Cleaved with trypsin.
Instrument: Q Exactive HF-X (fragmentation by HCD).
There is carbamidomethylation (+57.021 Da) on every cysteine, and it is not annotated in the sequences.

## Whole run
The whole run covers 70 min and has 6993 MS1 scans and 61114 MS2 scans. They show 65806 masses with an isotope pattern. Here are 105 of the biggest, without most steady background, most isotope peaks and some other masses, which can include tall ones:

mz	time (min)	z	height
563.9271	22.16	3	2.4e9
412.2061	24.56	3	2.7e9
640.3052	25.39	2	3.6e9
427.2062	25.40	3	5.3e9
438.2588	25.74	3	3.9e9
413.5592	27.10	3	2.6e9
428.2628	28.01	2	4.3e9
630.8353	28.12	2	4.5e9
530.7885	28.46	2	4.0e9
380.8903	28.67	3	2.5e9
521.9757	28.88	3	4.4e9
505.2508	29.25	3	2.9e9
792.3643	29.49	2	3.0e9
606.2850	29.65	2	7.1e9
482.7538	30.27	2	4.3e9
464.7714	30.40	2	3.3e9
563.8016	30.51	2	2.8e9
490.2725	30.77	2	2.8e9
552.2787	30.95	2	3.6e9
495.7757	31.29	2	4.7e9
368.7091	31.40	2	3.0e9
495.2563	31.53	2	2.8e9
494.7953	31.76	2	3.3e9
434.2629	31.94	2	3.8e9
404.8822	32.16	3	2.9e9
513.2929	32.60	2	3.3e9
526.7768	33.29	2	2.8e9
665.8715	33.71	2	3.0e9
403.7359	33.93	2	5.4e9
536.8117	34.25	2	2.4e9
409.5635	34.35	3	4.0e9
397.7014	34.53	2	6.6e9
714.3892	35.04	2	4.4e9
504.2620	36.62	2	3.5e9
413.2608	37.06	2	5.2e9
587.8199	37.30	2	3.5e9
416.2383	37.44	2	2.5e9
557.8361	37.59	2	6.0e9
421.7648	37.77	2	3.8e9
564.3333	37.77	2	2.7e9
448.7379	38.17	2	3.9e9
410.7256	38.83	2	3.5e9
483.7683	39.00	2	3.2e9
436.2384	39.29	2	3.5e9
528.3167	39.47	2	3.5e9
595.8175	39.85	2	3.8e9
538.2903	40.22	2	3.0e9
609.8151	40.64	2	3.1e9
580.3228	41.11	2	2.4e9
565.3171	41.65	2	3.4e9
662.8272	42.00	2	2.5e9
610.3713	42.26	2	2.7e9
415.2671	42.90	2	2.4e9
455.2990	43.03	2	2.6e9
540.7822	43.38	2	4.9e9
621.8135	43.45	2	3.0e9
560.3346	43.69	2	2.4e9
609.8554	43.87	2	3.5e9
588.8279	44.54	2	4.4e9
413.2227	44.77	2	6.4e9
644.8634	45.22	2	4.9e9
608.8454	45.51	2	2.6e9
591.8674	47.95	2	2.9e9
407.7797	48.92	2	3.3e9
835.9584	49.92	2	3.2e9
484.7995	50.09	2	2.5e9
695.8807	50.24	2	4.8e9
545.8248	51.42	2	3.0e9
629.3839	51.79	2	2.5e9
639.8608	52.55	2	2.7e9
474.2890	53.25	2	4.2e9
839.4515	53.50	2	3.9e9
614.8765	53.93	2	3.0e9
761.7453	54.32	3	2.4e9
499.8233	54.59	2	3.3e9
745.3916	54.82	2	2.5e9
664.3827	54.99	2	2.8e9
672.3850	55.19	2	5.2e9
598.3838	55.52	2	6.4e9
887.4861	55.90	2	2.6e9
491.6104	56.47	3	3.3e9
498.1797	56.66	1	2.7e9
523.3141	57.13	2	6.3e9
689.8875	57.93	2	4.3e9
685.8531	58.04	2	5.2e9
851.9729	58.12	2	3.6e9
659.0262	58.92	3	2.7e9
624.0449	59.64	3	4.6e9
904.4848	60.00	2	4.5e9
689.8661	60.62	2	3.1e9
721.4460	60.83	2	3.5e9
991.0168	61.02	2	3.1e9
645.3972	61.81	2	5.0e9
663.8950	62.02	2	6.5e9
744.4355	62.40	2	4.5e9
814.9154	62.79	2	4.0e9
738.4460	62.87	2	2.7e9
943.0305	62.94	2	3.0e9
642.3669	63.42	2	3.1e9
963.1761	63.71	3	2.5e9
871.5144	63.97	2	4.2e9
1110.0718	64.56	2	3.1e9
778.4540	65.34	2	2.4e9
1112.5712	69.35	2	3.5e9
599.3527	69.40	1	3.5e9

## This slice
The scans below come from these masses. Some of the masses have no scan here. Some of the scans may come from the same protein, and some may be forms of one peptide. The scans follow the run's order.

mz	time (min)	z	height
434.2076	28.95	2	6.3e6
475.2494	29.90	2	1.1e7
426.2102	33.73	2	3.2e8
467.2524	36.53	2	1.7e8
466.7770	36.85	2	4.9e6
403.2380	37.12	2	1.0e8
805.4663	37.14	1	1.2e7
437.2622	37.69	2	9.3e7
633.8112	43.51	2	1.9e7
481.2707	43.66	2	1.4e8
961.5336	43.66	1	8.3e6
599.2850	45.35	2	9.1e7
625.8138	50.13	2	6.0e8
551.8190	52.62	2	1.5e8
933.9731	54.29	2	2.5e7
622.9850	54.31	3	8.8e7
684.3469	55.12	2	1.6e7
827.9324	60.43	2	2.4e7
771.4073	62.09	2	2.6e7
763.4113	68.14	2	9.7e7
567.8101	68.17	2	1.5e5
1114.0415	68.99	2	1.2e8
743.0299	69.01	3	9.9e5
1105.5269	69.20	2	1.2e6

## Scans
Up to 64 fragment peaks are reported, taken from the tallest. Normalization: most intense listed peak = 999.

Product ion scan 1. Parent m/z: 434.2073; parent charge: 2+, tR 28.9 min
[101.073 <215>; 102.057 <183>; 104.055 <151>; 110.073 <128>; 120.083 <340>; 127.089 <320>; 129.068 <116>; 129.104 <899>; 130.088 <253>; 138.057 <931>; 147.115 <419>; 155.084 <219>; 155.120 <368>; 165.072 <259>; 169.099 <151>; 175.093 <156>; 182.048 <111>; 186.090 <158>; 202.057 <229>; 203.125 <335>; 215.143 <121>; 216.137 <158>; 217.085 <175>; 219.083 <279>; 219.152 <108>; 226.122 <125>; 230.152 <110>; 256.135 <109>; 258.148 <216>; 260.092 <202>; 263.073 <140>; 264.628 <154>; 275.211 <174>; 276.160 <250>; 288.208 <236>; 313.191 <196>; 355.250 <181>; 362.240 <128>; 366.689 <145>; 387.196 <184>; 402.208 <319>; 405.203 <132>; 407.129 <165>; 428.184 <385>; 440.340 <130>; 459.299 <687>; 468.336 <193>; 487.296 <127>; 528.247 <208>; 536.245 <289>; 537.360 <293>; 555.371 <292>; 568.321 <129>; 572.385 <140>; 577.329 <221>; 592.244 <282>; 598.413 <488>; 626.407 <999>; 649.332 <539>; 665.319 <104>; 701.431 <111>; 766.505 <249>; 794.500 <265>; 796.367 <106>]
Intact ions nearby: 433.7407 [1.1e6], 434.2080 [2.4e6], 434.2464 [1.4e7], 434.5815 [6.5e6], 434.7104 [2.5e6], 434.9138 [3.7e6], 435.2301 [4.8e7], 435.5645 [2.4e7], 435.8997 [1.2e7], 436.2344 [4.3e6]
Matched peaks:
immonium E: 102.057
immonium M: 104.055
y1-H2O: 129.104
y1-NH3: 130.088
y1: 147.115
b2-CH4SO: 155.084
b2: 219.083
y2-H2O: 258.148
y2: 276.160
y3-H2O: 387.196
parent-CH4SO²⁺: 402.208
y3: 405.203
y4: 536.245
y5: 649.332
y6: 796.367
Call: AM(+15.99)LMEEK
Match confidence: very strong
Other candidates: none
From: Phosphoenolpyruvate-protein phosphotransferase (ptsP, A0A5F0N0H4)

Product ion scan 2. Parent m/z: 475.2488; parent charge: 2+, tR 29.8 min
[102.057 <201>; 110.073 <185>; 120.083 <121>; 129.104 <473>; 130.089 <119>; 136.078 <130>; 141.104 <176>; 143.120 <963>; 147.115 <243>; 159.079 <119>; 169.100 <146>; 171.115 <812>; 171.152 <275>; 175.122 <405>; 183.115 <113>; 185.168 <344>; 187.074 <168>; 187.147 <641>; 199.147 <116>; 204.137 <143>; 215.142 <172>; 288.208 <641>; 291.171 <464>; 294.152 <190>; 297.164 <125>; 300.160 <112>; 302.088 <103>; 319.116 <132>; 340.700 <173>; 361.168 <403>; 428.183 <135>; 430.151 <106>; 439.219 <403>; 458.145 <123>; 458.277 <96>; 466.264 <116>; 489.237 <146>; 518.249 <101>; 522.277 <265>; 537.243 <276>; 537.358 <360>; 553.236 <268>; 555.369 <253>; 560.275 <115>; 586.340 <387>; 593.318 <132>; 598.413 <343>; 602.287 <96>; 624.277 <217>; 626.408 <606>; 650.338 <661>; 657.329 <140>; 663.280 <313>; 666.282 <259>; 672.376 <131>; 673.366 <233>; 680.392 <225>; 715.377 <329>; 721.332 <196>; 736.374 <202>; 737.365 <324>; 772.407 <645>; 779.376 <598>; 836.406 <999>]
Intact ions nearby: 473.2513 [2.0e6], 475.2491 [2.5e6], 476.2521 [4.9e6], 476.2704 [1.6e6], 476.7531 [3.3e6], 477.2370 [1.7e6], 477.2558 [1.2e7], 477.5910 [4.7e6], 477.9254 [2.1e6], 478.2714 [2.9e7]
Matched peaks:
immonium E: 102.057
a2: 143.120
b2: 171.115
y1: 175.122
y2: 288.208
y5²⁺: 297.164
b3: 300.160
y4-CH4SO: 458.277
y4: 522.277
y6-CH4SO: 586.340
y5: 593.318
y6: 650.338
y8-CH4SO: 772.407
y7: 779.376
y8: 836.406
Call: IGEGASM(+15.99)LR
Match confidence: very strong
Other candidates: none
From: Pyridoxal 5'-phosphate synthase subunit PdxS (pdxS, A0A7Z8G566)

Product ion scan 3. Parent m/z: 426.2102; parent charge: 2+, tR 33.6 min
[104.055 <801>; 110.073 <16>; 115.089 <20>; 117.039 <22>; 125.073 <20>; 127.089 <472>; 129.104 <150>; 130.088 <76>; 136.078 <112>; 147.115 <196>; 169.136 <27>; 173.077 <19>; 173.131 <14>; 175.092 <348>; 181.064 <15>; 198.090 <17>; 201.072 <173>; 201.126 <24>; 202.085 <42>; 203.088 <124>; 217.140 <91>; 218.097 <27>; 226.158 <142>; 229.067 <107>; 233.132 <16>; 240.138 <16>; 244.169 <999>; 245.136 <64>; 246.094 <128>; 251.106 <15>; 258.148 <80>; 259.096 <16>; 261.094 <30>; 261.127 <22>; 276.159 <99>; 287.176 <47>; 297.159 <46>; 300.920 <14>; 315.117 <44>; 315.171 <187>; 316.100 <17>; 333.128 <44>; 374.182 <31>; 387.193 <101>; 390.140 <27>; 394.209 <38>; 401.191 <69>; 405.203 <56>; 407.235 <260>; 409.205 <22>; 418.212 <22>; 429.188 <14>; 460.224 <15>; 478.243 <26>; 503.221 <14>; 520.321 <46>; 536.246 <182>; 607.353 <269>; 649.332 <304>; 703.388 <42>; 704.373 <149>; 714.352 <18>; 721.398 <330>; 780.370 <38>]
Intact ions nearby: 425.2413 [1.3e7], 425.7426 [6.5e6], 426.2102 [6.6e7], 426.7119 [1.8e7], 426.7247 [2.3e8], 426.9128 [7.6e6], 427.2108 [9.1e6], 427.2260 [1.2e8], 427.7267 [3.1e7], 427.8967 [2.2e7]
Relative to scan 1, the neutral mass is about 15.99 Da lighter. The peaks in common include scan 1's y1, y2, y3, y4 and y5. Moved by the same mass: scan 1's b2 to 203.088, y6 to 780.370.
Matched peaks:
immonium M: 104.055
y1-H2O: 129.104
y1-NH3: 130.088
y1: 147.115
a2: 175.092
b2: 203.088
y2-H2O: 258.148
y2: 276.159
int(LME): 374.182
y3-H2O: 387.193
int(MEE): 390.140
y3: 405.203
int(LMEE): 503.221
y4: 536.246
y5: 649.332
y6: 780.370
Call: AMLMEEK
Match confidence: very strong
Other candidates: none
From: Phosphoenolpyruvate-protein phosphotransferase (ptsP, A0A5F0N0H4)
Probably co-isolated: MNSLYPK [z=2] - y2 244.169, b2 246.094, b3 333.128, y3 407.235, y4 520.321, y5 607.353, y6 721.398

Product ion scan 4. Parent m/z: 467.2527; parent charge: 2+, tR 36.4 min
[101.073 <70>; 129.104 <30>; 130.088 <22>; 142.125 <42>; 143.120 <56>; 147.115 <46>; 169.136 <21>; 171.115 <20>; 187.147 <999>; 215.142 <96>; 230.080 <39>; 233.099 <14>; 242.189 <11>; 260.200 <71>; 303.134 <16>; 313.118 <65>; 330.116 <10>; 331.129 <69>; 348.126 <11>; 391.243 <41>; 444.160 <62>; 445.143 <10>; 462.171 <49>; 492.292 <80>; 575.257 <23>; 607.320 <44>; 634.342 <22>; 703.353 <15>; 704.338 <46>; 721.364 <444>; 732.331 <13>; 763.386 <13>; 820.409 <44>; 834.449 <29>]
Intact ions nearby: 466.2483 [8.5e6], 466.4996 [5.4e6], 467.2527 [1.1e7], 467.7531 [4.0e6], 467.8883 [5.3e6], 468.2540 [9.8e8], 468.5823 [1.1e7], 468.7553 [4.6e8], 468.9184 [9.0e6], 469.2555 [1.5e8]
Compared with scan 2, the neutral mass is about 15.99 Da lighter. Recurring here: scan 2's b2. Moved by the same mass: that scan's y6 to 634.342, y7 to 763.386, y8 to 820.409.
Matched peaks:
a2: 143.120
b2: 171.115
y6: 634.342
y7: 763.386
y8: 820.409
Call: IGEGASMLR
Match confidence: moderate
Other candidates: IGEGAAM(+15.99)LR - very weak
More than one peptide fits the precursor and some of the fragments.
From: Pyridoxal 5'-phosphate synthase subunit PdxS (pdxS, A0A7Z8G566), if the peptide is right

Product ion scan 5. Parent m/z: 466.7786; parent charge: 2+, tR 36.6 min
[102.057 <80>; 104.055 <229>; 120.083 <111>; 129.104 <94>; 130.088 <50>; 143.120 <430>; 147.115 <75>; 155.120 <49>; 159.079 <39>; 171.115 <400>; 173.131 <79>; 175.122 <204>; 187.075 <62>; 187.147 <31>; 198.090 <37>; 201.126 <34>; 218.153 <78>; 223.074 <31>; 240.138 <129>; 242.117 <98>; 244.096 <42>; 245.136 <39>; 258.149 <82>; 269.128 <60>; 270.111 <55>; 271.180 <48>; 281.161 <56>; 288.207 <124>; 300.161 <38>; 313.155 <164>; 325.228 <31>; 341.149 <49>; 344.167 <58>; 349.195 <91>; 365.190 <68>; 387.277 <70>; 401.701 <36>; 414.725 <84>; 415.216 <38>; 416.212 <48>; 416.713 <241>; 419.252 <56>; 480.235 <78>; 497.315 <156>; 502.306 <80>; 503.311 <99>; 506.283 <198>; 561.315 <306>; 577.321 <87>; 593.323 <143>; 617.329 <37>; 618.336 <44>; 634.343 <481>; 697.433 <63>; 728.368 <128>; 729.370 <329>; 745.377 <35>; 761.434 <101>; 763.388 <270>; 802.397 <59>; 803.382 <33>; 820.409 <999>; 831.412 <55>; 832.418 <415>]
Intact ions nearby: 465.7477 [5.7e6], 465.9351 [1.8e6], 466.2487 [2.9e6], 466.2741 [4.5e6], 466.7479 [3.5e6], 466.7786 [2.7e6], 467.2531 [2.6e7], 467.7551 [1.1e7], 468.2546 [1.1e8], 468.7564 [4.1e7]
Matched peaks:
immonium M: 104.055
y1-H2O: 129.104
y1-NH3: 130.088
a2: 143.120
y1: 147.115
b2: 171.115
y2-NH3: 201.126
y2: 218.153
b3-H2O: 240.138
b3: 258.149
y5²⁺: 281.161
int(PVM(+15.99)): 344.167
y3: 365.190
y5-CH4SO: 497.315
y5: 561.315
y7-CH4SO: 697.433
y7: 761.434
Call: AVSIPVM(+15.99)AK isolated at M+1
Match confidence: very strong
Other candidates: none
From: Pyridoxal 5'-phosphate synthase subunit PdxS (pdxS, A0A7Z8G566)

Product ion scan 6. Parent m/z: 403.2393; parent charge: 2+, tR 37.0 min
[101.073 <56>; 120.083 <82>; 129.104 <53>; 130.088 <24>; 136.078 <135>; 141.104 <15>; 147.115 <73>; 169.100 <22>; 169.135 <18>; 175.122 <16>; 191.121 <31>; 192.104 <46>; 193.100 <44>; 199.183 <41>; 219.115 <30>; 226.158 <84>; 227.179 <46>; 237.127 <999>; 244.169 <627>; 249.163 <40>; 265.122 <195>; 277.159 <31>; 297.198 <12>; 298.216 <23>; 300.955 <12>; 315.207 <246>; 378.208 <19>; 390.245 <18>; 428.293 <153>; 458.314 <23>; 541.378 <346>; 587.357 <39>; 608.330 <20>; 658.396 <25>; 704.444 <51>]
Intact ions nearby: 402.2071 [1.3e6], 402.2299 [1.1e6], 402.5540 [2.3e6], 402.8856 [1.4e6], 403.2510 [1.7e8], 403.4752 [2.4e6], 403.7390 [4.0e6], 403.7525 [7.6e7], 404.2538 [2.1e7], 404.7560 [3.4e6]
Matched peaks:
immonium F: 120.083
y1: 175.122
a2: 191.121
b2: 219.115
y4: 458.314
y5: 587.357
y6: 658.396
Call: FAEAIVR
Match confidence: strong
Other candidates: none
From: Pyridoxal 5'-phosphate synthase subunit PdxS (pdxS, A0A7Z8G566)
Probably co-isolated: TYIIAPK [z=2] - y1 147.115, y2 244.169, b2 265.122, y3 315.207, b3 378.208, y4 428.293, y5 541.378, y6 704.444

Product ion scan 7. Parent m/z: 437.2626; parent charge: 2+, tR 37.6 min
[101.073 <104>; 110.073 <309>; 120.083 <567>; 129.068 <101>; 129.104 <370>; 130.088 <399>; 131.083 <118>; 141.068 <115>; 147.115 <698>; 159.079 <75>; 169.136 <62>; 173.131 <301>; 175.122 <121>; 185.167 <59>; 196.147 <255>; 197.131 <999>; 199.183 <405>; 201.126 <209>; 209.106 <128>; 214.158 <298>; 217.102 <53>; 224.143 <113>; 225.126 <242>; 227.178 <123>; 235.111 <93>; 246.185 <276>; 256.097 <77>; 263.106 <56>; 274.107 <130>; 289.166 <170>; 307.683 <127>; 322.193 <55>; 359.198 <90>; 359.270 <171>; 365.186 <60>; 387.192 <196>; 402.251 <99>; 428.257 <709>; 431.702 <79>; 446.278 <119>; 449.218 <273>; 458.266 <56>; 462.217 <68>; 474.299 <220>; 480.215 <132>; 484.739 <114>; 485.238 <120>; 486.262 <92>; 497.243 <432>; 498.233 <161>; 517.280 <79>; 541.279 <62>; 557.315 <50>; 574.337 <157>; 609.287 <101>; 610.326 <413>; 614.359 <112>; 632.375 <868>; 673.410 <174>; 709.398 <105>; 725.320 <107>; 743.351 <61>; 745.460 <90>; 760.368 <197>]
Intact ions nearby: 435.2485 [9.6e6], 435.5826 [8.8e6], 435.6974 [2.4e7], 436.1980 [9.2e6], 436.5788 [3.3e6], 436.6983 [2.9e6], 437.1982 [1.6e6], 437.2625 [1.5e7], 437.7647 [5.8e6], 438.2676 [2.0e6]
Matched peaks:
a1: 101.073
y1-H2O: 129.104
y1-NH3: 130.088
y1: 147.115
a2: 214.158
b2-H2O: 224.143
b2-NH3: 225.126
y2: 246.185
int(GTD-H2O): 256.097
int(GTD): 274.107
y6-H2O²⁺: 307.683
y3: 359.270
int(LGTD): 387.192
parent-H2O²⁺: 428.257
y4: 474.299
b5-H2O: 497.243
b6-H2O: 610.326
y6-H2O: 614.359
y6: 632.375
b7-H2O: 709.398
y7: 745.460
Call: QLGTDLVK
Match confidence: very strong
Other candidates: none
From: Pyridoxal 5'-phosphate synthase subunit PdxS (pdxS, A0A7Z8G566)

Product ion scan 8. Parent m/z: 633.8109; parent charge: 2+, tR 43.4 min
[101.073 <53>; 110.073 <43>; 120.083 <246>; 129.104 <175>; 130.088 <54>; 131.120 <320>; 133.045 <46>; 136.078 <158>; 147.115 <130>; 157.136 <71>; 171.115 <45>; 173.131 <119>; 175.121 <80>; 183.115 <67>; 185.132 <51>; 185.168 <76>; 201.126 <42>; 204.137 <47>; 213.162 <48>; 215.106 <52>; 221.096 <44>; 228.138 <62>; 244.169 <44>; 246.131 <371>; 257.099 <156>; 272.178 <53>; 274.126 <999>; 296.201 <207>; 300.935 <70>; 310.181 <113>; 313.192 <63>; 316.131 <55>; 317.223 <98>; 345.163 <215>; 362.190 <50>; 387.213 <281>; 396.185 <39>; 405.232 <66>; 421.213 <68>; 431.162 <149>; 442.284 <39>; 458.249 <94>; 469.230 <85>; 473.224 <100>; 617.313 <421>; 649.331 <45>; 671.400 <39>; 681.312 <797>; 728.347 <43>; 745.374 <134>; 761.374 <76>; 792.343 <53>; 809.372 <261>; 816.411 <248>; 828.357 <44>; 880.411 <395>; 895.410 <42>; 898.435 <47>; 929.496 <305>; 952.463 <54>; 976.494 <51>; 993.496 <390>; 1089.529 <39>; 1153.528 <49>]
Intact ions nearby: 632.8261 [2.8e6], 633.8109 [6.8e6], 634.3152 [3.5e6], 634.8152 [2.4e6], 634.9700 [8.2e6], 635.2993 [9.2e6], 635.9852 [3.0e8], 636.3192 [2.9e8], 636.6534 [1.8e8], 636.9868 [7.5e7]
Matched peaks:
immonium Q: 101.073
immonium F: 120.083
immonium C(cam): 133.045
int(LA-CO): 157.136
y1: 175.121
int(LA): 185.132
a2: 246.131
b2: 274.126
int(LAQ): 313.192
int(CLA): 345.163
b3: 387.213
y6-H2O²⁺: 396.185
y3-CH4SO: 405.232
b4: 458.249
y3: 469.230
int(CLAQ): 473.224
y5-CH4SO: 617.313
y5: 681.312
y6-CH4SO: 745.374
y6-NH3: 792.343
y6: 809.372
y7-CH4SO: 816.411
y7: 880.411
y8-CH4SO: 929.496
y8: 993.496
y9-CH4SO: 1089.529
y9: 1153.528
Call: ICLAQPDM(+15.99)FR
Match confidence: very strong
Other candidates: none
From: Phosphoenolpyruvate-protein phosphotransferase (ptsP, A0A5F0N0H4)

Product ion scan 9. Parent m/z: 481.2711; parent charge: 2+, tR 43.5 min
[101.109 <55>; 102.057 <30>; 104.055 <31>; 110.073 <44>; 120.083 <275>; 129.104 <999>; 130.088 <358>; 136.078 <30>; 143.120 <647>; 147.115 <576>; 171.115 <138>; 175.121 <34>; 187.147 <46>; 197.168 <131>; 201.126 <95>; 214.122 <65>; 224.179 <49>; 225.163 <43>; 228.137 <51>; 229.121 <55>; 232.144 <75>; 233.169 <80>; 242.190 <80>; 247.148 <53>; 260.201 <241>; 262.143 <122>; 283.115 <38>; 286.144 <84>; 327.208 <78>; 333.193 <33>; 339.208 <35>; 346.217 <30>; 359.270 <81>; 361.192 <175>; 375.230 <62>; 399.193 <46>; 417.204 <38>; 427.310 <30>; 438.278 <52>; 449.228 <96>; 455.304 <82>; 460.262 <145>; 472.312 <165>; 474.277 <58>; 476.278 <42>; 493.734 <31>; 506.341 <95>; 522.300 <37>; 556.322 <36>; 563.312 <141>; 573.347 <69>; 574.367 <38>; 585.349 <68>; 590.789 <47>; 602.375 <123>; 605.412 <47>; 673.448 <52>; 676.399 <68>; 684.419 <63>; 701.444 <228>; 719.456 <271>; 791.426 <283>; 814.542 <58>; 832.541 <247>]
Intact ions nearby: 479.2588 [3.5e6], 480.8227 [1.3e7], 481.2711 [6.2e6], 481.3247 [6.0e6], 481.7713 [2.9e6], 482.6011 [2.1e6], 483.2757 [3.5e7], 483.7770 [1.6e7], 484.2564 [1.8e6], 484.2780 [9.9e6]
Matched peaks:
immonium K: 101.109
y1-H2O: 129.104
y1-NH3: 130.088
a2: 143.120
y1: 147.115
b2: 171.115
y2: 262.143
b3: 286.144
y3: 375.230
int(DIST): 417.204
y4: 476.278
y5: 563.312
y6: 676.399
y7: 791.426
Call: GIDISTLDK
Match confidence: very strong
Other candidates: none
From: Pyridoxal 5'-phosphate synthase subunit PdxS (pdxS, A0A7Z8G566)
Probably co-isolated: KLNVFVIK [z=2] - b2 242.190, y2 260.201, y3 359.270, b4 455.304, y4 506.341, b5 602.375, y5 605.412, b6 701.444, y6 719.456, y7 832.541

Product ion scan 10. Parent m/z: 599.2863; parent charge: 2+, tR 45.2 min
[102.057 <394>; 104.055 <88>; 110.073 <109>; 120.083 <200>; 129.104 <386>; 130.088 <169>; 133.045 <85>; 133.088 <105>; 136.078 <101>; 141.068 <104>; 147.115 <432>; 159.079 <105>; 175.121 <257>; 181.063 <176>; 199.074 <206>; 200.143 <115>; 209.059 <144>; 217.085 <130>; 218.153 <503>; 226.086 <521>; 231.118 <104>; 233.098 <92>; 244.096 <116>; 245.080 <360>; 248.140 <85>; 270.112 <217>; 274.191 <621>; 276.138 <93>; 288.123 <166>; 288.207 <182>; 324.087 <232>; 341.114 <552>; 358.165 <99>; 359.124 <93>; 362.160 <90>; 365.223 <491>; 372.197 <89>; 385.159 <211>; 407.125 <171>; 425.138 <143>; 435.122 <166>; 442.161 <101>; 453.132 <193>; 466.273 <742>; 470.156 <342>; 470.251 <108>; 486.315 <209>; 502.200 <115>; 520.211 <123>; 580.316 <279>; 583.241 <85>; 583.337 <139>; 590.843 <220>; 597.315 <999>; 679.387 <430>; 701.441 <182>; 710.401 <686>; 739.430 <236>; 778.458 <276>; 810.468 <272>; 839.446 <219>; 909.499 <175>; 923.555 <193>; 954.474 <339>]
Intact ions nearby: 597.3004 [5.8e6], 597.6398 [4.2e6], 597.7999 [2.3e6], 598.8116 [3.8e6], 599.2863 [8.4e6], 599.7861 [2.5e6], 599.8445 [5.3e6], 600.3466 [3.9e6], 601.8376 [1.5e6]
Matched peaks:
a1: 102.057
immonium M: 104.055
immonium F: 120.083
y1-H2O: 129.104
y1-NH3: 130.088
y1: 147.115
y2-H2O: 200.143
int(DE-CO): 217.085
y2: 218.153
b2-H2O: 226.086
int(MT): 233.098
b2: 244.096
int(DE): 245.080
b3-H2O: 341.114
int(DEL): 358.165
b3: 359.124
y3: 365.223
y4: 466.273
b4-H2O: 470.156
b5-H2O: 583.241
y5: 597.315
y6: 710.401
y7: 839.446
y8: 954.474
Call: ENDELMTFAK
Match confidence: very strong
Other candidates: none
From: Pyridoxal 5'-phosphate synthase subunit PdxS (pdxS, A0A7Z8G566)
Probably co-isolated: ASEMVVYEIR [z=2] - b2 159.079, y1 175.121, b3 288.123, y2 288.207, y4 580.316, y5 679.387, y6 778.458, y7 909.499

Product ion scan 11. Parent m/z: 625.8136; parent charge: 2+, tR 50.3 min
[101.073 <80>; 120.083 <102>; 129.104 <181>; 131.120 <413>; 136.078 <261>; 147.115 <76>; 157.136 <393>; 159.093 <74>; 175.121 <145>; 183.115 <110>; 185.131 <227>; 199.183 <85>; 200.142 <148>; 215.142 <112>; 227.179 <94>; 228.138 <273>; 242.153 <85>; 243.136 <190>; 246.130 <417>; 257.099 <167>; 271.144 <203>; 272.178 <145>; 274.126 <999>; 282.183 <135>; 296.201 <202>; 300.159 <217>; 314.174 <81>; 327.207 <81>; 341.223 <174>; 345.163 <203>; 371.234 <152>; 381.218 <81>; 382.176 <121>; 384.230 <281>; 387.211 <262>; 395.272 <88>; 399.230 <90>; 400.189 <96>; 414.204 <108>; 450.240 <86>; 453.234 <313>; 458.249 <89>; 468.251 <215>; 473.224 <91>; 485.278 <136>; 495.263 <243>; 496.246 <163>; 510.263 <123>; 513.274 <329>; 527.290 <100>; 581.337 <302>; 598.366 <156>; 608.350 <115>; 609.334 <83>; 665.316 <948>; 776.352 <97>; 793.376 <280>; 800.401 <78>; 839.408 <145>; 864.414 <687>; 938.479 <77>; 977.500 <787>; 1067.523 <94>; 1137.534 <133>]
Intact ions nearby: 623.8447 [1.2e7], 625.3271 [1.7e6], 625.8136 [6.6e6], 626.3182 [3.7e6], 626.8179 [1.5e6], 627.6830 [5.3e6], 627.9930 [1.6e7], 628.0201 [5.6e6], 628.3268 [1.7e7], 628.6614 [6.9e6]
Compared with scan 8, this peptide measures about 15.99 Da lighter. Recurring here: that scan's b2, b3, b4 and y1. Shifted by that mass: scan 8's y3 to 453.234, y5 to 665.316, y6 to 793.376, y7 to 864.414, y8 to 977.500.
Matched peaks:
immonium Q: 101.073
immonium F: 120.083
y1: 175.121
a2: 246.130
b2: 274.126
int(CLA): 345.163
b3: 387.211
y3: 453.234
b4: 458.249
int(CLAQ): 473.224
y5: 665.316
y6-NH3: 776.352
y6: 793.376
y7: 864.414
y8: 977.500
y9: 1137.534
Call: ICLAQPDMFR
Match confidence: very strong
Other candidates: none
From: Phosphoenolpyruvate-protein phosphotransferase (ptsP, A0A5F0N0H4)

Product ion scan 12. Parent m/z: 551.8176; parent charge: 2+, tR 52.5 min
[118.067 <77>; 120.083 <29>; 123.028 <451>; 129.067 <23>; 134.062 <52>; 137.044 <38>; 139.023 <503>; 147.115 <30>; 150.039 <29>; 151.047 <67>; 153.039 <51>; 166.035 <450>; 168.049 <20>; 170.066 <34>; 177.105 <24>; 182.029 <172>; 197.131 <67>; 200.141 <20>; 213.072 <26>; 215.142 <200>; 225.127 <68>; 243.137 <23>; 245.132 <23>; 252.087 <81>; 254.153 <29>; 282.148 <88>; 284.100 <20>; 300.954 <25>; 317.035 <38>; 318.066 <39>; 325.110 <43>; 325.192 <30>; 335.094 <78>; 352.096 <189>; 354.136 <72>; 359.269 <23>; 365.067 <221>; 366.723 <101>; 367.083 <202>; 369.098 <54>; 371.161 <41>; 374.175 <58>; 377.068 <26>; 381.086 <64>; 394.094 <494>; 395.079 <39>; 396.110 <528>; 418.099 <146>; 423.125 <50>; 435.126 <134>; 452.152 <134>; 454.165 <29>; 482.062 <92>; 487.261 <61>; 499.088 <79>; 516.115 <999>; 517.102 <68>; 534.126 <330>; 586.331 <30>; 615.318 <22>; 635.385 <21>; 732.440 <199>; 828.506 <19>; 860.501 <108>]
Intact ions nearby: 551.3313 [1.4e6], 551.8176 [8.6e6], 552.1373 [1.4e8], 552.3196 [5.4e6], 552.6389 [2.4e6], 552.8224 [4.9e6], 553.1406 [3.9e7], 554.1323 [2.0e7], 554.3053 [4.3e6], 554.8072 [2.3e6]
Matched peaks:
immonium F: 120.083
y1: 147.115
a2: 215.142
b2-H2O: 225.127
b2: 243.137
b3-H2O: 282.148
y3: 359.269
y6²⁺: 366.723
b6: 615.318
y5: 635.385
y6: 732.440
y8: 860.501
Call: EIGAPFELVK
Match confidence: strong
Other candidates: none
From: Pyridoxal 5'-phosphate synthase subunit PdxS (pdxS, A0A7Z8G566)

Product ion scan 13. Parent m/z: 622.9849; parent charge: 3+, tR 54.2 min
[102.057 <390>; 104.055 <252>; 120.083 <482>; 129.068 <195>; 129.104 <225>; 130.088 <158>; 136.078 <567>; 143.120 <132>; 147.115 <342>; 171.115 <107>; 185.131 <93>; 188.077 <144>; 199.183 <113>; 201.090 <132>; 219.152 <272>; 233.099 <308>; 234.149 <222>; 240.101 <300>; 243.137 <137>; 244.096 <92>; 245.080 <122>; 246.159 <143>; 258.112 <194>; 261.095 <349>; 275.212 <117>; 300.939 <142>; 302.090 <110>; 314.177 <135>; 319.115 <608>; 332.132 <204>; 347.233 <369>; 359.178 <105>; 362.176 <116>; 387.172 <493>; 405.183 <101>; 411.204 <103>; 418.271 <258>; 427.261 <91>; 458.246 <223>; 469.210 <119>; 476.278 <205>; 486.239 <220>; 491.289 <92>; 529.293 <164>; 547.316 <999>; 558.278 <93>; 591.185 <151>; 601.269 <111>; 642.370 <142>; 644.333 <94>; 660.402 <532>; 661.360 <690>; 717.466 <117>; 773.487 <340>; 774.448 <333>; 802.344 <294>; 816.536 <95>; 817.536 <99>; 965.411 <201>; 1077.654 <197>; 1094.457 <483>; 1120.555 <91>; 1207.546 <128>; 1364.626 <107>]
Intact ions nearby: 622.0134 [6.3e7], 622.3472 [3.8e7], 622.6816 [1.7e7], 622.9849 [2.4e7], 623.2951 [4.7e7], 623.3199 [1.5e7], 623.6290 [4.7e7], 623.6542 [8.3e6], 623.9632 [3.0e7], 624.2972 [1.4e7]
Matched peaks:
immonium E: 102.057
immonium F: 120.083
y1-H2O: 129.104
y1-NH3: 130.088
immonium Y: 136.078
y1: 147.115
y2: 234.149
int(LAE): 314.177
y3: 347.233
b4: 411.204
int(ELLA): 427.261
y4: 476.278
y5: 547.316
b5: 558.278
y6: 660.402
y7: 773.487
b7: 802.344
b8: 965.411
b9: 1094.457
b10: 1207.546
Call: ATTHFEDYELLAELSK
Match confidence: very strong
Other candidates: none
From: Pyridoxal 5'-phosphate synthase subunit PdxS (pdxS, A0A7Z8G566)

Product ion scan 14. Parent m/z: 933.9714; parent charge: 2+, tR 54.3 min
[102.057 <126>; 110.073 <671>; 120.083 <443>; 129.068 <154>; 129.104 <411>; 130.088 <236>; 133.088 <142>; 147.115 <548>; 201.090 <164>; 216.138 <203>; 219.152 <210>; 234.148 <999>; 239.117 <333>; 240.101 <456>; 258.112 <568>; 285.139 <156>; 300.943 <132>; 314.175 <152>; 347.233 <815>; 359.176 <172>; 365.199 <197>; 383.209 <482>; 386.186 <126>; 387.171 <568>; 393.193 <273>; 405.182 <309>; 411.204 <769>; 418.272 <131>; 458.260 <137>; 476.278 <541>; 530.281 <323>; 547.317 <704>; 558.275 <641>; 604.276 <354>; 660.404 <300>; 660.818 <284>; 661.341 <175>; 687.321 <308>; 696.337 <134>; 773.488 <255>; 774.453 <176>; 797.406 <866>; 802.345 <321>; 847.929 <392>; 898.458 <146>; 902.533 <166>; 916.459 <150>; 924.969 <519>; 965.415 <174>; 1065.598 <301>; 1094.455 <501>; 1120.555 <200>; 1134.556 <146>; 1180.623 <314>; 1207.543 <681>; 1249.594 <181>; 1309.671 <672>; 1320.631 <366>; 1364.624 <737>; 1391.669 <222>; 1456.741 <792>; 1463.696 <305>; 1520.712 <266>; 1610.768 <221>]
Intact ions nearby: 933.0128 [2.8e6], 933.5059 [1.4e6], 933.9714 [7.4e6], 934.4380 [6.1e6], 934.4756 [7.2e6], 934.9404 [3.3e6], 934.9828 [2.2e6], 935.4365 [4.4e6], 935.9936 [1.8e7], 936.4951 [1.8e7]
The same neutral mass as scan 13, at another charge and at about the same time. The peaks in common include that scan's b10, y1, y2, y3, y4, y5, y6 and y7.
Matched peaks:
immonium E: 102.057
immonium H: 110.073
immonium F: 120.083
y1-H2O: 129.104
y1-NH3: 130.088
y1: 147.115
int(AE): 201.090
y2-H2O: 216.138
y2: 234.148
int(TH): 239.117
int(HF): 285.139
int(LAE): 314.175
y3: 347.233
a4: 383.209
int(THF): 386.186
b4-H2O: 393.193
b4: 411.204
y4: 476.278
a5: 530.281
y5: 547.317
b5: 558.275
b10²⁺: 604.276
y6: 660.404
b11²⁺: 660.818
b6: 687.321
b12²⁺: 696.337
y7: 773.488
y13²⁺: 797.406
b7: 802.345
y14²⁺: 847.929
y15²⁺: 898.458
y8: 902.533
parent-H2O²⁺: 924.969
b8: 965.415
y9: 1065.598
b9: 1094.455
y10: 1180.623
b10: 1207.543
y11: 1309.671
b11: 1320.631
b12: 1391.669
y12: 1456.741
b13: 1520.712
Call: ATTHFEDYELLAELSK
Match confidence: very strong
Other candidates: none
From: Pyridoxal 5'-phosphate synthase subunit PdxS (pdxS, A0A7Z8G566)

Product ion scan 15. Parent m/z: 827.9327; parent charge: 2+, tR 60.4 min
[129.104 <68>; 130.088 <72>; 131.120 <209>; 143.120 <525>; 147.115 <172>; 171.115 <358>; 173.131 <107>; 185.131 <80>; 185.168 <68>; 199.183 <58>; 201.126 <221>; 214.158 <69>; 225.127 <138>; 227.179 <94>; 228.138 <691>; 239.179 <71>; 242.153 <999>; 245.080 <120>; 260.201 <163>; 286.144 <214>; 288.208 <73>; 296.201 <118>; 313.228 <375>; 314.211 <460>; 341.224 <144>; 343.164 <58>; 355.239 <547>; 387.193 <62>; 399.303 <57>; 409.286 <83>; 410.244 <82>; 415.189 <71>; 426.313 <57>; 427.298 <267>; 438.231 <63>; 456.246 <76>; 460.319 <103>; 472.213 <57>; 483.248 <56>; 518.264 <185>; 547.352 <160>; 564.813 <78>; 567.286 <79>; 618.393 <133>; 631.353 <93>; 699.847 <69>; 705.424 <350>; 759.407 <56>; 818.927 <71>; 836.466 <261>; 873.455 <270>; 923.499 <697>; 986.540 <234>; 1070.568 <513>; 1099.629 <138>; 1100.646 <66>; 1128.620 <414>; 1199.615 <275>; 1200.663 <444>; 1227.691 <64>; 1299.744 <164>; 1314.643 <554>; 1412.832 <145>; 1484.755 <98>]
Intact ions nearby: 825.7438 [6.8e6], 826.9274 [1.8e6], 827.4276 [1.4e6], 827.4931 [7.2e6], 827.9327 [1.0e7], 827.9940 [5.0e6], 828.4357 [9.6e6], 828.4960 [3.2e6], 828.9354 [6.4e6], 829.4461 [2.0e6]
Matched peaks:
y1-H2O: 129.104
y1-NH3: 130.088
a2: 143.120
y1: 147.115
b2: 171.115
int(SI-CO): 173.131
int(IL-CO): 199.183
int(SI): 201.126
int(IL): 227.179
b3: 228.138
int(DE): 245.080
y2: 260.201
int(GLD): 286.144
int(SIL-H2O): 296.201
a4: 313.228
int(SIL): 314.211
b4: 341.224
int(GLDE): 415.189
y4: 460.319
y5: 547.352
b6-H2O: 567.286
y6: 618.393
y7: 705.424
parent-H2O²⁺: 818.927
y8: 836.466
y9: 923.499
y10: 1070.568
y11: 1199.615
y12: 1314.643
y14: 1484.755
Call: GLGLDEFSMSASSILK
Match confidence: very strong
Other candidates: none
From: Phosphoenolpyruvate-protein phosphotransferase (ptsP, A0A5F0N0H4)

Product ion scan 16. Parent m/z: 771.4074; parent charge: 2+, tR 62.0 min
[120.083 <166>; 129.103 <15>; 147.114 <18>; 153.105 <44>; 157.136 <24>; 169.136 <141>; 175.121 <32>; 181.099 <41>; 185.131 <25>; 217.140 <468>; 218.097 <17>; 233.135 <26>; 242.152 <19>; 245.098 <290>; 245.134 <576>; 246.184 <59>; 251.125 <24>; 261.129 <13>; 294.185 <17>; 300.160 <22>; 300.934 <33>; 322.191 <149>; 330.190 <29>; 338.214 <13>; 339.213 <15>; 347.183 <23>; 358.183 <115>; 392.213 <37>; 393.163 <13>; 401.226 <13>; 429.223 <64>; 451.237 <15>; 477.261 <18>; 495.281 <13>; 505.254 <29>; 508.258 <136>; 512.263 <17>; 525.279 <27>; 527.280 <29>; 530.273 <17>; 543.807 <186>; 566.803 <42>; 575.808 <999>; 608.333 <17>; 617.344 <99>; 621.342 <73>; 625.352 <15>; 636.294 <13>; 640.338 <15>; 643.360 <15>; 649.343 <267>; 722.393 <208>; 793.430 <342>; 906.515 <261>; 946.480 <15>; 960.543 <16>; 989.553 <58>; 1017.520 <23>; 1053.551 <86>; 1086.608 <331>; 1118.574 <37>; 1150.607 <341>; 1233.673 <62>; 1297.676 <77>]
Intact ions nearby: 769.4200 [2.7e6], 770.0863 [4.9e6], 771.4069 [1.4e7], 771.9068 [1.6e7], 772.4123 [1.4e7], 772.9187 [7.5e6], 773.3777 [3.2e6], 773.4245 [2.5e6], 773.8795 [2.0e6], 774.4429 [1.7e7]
Matched peaks:
immonium F: 120.083
int(IA-CO): 157.136
y1: 175.121
int(IA): 185.131
a2: 217.140
int(M(+15.99)I-CO): 233.135
int(PM(+15.99)): 245.098
b2: 245.134
int(M(+15.99)I): 261.129
int(LGE): 300.160
y2: 322.191
int(PM(+15.99)I): 358.183
int(PM(+15.99)IA): 429.223
y3: 451.237
y9-CH4SO²⁺: 495.281
int(FPM(+15.99)I): 505.254
y4: 508.258
y9²⁺: 527.280
int(PM(+15.99)IAT): 530.273
y10-CH4SO²⁺: 543.807
y10-H2O²⁺: 566.803
y10²⁺: 575.808
y11-CH4SO²⁺: 617.344
y5: 621.342
b5: 636.294
y11-H2O²⁺: 640.338
int(PM(+15.99)IATL): 643.360
y11²⁺: 649.343
y6: 722.393
y7: 793.430
y8: 906.515
y9-CH4SO: 989.553
y9: 1053.551
y10-CH4SO: 1086.608
y10: 1150.607
y11-CH4SO: 1233.673
y11: 1297.676
Call: IMFPM(+15.99)IATLGEFR
Match confidence: very strong
Other candidates: none
From: Phosphoenolpyruvate-protein phosphotransferase (ptsP, A0A5F0N0H4)

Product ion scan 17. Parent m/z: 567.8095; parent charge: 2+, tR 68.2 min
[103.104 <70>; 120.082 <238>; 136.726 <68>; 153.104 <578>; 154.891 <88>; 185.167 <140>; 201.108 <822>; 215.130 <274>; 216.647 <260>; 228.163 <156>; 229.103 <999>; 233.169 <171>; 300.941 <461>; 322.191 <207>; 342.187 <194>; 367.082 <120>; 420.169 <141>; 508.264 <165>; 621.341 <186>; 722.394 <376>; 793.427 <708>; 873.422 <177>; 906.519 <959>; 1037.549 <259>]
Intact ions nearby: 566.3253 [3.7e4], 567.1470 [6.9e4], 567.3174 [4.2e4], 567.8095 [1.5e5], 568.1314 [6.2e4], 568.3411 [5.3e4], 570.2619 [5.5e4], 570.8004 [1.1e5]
Compared with scan 16, this peptide measures about 407.20 Da lighter. Recurring here: scan 16's y2, y4, y5, y6, y7 and y8. Shifted by that mass: scan 16's b5 to 229.103 (b2 here).
Matched peaks:
immonium F: 120.082
a2: 201.108
b2: 229.103
y2: 322.191
b3: 342.187
y4: 508.264
y5: 621.341
y6: 722.394
y7: 793.427
y8: 906.519
y9: 1037.549
Call: PMIATLGEFR
Match confidence: very strong
Other candidates: none
From: Phosphoenolpyruvate-protein phosphotransferase (ptsP, A0A5F0N0H4)

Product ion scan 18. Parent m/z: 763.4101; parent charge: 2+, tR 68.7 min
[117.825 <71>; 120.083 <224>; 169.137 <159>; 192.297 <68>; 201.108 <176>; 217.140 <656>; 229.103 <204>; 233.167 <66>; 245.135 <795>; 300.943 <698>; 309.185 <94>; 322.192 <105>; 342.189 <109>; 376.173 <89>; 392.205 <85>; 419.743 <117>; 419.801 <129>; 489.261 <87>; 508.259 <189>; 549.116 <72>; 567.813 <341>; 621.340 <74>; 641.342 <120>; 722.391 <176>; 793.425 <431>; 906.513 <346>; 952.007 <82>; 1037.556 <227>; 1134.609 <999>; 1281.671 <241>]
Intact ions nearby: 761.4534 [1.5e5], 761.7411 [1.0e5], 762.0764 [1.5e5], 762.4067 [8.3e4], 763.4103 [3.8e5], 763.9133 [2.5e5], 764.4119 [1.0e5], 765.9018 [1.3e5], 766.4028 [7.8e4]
Against scan 16, the neutral mass is about 15.99 Da lighter. Shared peaks include that scan's b2, y2, y4, y5, y6, y7 and y8. Moved by the same mass, divided by the ion's charge: that scan's y9 to 1037.556, y10 to 1134.609, y10²⁺ to 567.813, y11 to 1281.671, y11²⁺ to 641.342.
Matched peaks:
immonium F: 120.083
int(PM-CO): 201.108
a2: 217.140
int(PM): 229.103
b2: 245.135
y2: 322.192
int(PMI): 342.189
int(MFP): 376.173
b3: 392.205
b4: 489.261
y4: 508.259
y10²⁺: 567.813
y5: 621.340
y11²⁺: 641.342
y6: 722.391
y7: 793.425
y8: 906.513
y9: 1037.556
y10: 1134.609
y11: 1281.671
Call: IMFPMIATLGEFR
Match confidence: very strong
Other candidates: none
From: Phosphoenolpyruvate-protein phosphotransferase (ptsP, A0A5F0N0H4)

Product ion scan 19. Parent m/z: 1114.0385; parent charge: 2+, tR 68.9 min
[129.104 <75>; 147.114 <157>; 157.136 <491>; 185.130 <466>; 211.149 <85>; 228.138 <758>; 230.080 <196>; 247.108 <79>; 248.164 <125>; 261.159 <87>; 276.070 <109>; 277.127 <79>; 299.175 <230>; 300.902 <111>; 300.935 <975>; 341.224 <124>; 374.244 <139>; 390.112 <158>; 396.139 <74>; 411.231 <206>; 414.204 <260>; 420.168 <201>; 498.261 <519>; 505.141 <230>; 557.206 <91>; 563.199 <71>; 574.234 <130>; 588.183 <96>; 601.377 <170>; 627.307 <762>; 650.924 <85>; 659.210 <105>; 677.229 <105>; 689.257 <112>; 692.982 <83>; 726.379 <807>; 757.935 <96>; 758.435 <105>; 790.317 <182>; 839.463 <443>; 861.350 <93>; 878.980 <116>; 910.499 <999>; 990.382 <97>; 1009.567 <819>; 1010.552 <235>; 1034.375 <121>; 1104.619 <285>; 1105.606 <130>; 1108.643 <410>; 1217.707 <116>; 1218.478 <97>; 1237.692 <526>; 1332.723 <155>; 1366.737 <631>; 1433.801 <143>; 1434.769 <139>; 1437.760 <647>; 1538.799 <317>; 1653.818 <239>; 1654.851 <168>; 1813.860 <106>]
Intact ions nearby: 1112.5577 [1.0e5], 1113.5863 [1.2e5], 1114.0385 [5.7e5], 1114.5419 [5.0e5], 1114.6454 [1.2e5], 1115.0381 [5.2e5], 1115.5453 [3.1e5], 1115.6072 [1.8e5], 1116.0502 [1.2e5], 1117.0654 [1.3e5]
Matched peaks:
y1-H2O: 129.104
y1: 147.114
a2: 157.136
b2: 185.130
int(IN): 228.138
int(ND): 230.080
y2: 248.164
int(DC): 276.070
b3: 299.175
int(NDC): 390.112
y3: 411.231
b4: 414.204
y4: 498.261
int(NDCD): 505.141
b5-NH3: 557.206
b5: 574.234
y5: 627.307
b6: 689.257
y6: 726.379
b7: 790.317
y7: 839.463
b8: 861.350
y8: 910.499
b9: 990.382
y9: 1009.567
y10: 1108.643
y11: 1237.692
y12: 1366.737
y13: 1437.760
y14: 1538.799
y15: 1653.818
y16: 1813.860
Call: AINDCDTAEEVVALVESYTK
Match confidence: very strong
Other candidates: none
From: Phosphoenolpyruvate-protein phosphotransferase (ptsP, A0A5F0N0H4)

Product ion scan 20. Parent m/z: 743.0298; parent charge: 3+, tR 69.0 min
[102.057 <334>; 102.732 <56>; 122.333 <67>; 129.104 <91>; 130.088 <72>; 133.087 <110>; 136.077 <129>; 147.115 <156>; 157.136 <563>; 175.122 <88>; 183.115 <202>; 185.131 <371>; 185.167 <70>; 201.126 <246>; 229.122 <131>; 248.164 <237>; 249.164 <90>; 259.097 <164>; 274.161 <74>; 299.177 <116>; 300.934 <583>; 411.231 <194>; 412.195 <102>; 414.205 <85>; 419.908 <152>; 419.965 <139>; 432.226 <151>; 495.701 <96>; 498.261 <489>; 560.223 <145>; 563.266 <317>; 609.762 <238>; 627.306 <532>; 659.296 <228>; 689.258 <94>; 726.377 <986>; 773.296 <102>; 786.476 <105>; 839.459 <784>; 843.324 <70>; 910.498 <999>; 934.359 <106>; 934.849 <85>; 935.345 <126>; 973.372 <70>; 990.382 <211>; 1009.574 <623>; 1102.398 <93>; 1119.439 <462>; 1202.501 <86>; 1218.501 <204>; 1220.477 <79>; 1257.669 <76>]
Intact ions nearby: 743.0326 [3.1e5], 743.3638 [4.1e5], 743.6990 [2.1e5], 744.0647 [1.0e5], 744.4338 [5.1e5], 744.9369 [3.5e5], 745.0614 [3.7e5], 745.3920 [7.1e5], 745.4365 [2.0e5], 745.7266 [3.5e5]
The same neutral mass as scan 19, in a different charge state and at about the same time. Shared peaks include that scan's y2, y3, y4, y5, y6, y7, y8 and y9.
Matched peaks:
immonium E: 102.057
y1-H2O: 129.104
y1-NH3: 130.088
immonium Y: 136.077
y1: 147.115
a2: 157.136
b2: 185.131
int(EV-CO): 201.126
int(EV): 229.122
y2: 248.164
int(EE): 259.097
b3: 299.177
y3: 411.231
b4: 414.205
y4: 498.261
y5: 627.306
b6: 689.258
y6: 726.377
b7-NH3: 773.296
y7: 839.459
y8: 910.498
b9-NH3: 973.372
b9: 990.382
y9: 1009.574
b10-NH3: 1102.398
b10: 1119.439
b11: 1218.501
Call: AINDCDTAEEVVALVESYTK
Match confidence: very strong
Other candidates: none
From: Phosphoenolpyruvate-protein phosphotransferase (ptsP, A0A5F0N0H4)

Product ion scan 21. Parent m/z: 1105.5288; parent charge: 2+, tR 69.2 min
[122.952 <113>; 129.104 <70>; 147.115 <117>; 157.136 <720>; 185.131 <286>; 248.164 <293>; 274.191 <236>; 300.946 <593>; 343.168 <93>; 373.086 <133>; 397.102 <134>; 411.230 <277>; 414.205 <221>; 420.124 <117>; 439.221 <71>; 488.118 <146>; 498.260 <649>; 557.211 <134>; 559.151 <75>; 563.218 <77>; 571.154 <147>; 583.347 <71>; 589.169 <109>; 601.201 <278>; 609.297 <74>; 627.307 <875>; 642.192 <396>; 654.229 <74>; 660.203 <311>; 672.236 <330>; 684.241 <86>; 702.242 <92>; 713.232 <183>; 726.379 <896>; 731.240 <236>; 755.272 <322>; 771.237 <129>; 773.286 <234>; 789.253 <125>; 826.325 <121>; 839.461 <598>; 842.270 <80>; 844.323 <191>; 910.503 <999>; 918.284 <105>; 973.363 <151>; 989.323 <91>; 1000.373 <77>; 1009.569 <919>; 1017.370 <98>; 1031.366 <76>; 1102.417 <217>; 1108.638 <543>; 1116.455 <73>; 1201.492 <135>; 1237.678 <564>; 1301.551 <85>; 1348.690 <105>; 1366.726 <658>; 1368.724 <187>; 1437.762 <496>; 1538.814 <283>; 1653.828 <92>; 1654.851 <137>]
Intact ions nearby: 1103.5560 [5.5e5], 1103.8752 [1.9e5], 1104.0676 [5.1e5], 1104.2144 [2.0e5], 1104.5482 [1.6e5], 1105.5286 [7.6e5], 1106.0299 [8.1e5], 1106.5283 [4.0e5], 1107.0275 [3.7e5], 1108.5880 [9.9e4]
Against scan 19, this peptide measures about 17.02 Da lighter. The peaks in common include that scan's y8, y9, y10, y11, y12, y13, y14 and y15. Moved by the same mass: that scan's b5 to 557.211, b6 to 672.236, b7 to 773.286, b8 to 844.323, b9 to 973.363.
Matched peaks:
y1-H2O: 129.104
y1: 147.115
a2: 157.136
b2: 185.131
y2: 248.164
int(N(-17.03)DC): 373.086
y3: 411.230
int(N(-17.03)DCD): 488.118
y4: 498.260
b5: 557.211
y5-H2O: 609.297
y5: 627.307
b6-H2O: 654.229
b6: 672.236
y6: 726.379
b7-H2O: 755.272
b7: 773.286
y7: 839.461
b8: 844.323
y8: 910.503
b9: 973.363
y9: 1009.569
b10: 1102.417
y10: 1108.638
b11: 1201.492
y11: 1237.678
y12: 1366.726
y13: 1437.762
y14: 1538.814
y15: 1653.828
Call: AIN(-17.03)DCDTAEEVVALVESYTK
Match confidence: moderate
Other candidates: none
From: Phosphoenolpyruvate-protein phosphotransferase (ptsP, A0A5F0N0H4), if the peptide is right

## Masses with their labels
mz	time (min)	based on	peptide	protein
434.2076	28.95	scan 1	AM(+15.99)LMEEK	ptsP
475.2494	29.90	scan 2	IGEGASM(+15.99)LR	pdxS
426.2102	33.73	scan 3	AMLMEEK	ptsP
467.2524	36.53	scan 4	IGEGASMLR (uncertain)	pdxS, if the peptide is right
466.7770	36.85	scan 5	AVSIPVM(+15.99)AK isolated at M+1	pdxS
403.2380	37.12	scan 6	FAEAIVR	pdxS
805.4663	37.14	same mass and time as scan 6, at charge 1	FAEAIVR	pdxS
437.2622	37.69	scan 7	QLGTDLVK	pdxS
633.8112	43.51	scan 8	ICLAQPDM(+15.99)FR	ptsP
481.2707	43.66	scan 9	GIDISTLDK	pdxS
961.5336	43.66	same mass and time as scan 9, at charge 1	GIDISTLDK	pdxS
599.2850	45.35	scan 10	ENDELMTFAK	pdxS
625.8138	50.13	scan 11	ICLAQPDMFR	ptsP
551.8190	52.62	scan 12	EIGAPFELVK	pdxS
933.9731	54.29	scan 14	ATTHFEDYELLAELSK	pdxS
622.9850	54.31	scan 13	ATTHFEDYELLAELSK	pdxS
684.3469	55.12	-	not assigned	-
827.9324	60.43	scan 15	GLGLDEFSMSASSILK	ptsP
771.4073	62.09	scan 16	IMFPM(+15.99)IATLGEFR	ptsP
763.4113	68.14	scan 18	IMFPMIATLGEFR	ptsP
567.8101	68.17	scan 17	PMIATLGEFR	ptsP
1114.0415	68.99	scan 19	AINDCDTAEEVVALVESYTK	ptsP
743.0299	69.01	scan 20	AINDCDTAEEVVALVESYTK	ptsP
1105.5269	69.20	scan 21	AIN(-17.03)DCDTAEEVVALVESYTK (uncertain)	ptsP, if the peptide is right

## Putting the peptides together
- Scans 1, 3, 8, 11, 15, 16, 17, 18, 19 and 20: 6 peptides of Phosphoenolpyruvate-protein phosphotransferase (ptsP, A0A5F0N0H4). These scans cover residues 364-373, 390-402, 406-412, 519-534 and 554-573 of its 573 residues. Scan 21 may belong here too.
- Scans 2, 5, 6, 7, 9, 10, 12, 13 and 14: 8 peptides of Pyridoxal 5'-phosphate synthase subunit PdxS (pdxS, A0A7Z8G566). These scans cover residues 4-11, 74-82, 140-148, 179-198, 248-270 and 278-286 of its 295 residues. Scan 4 may belong here too.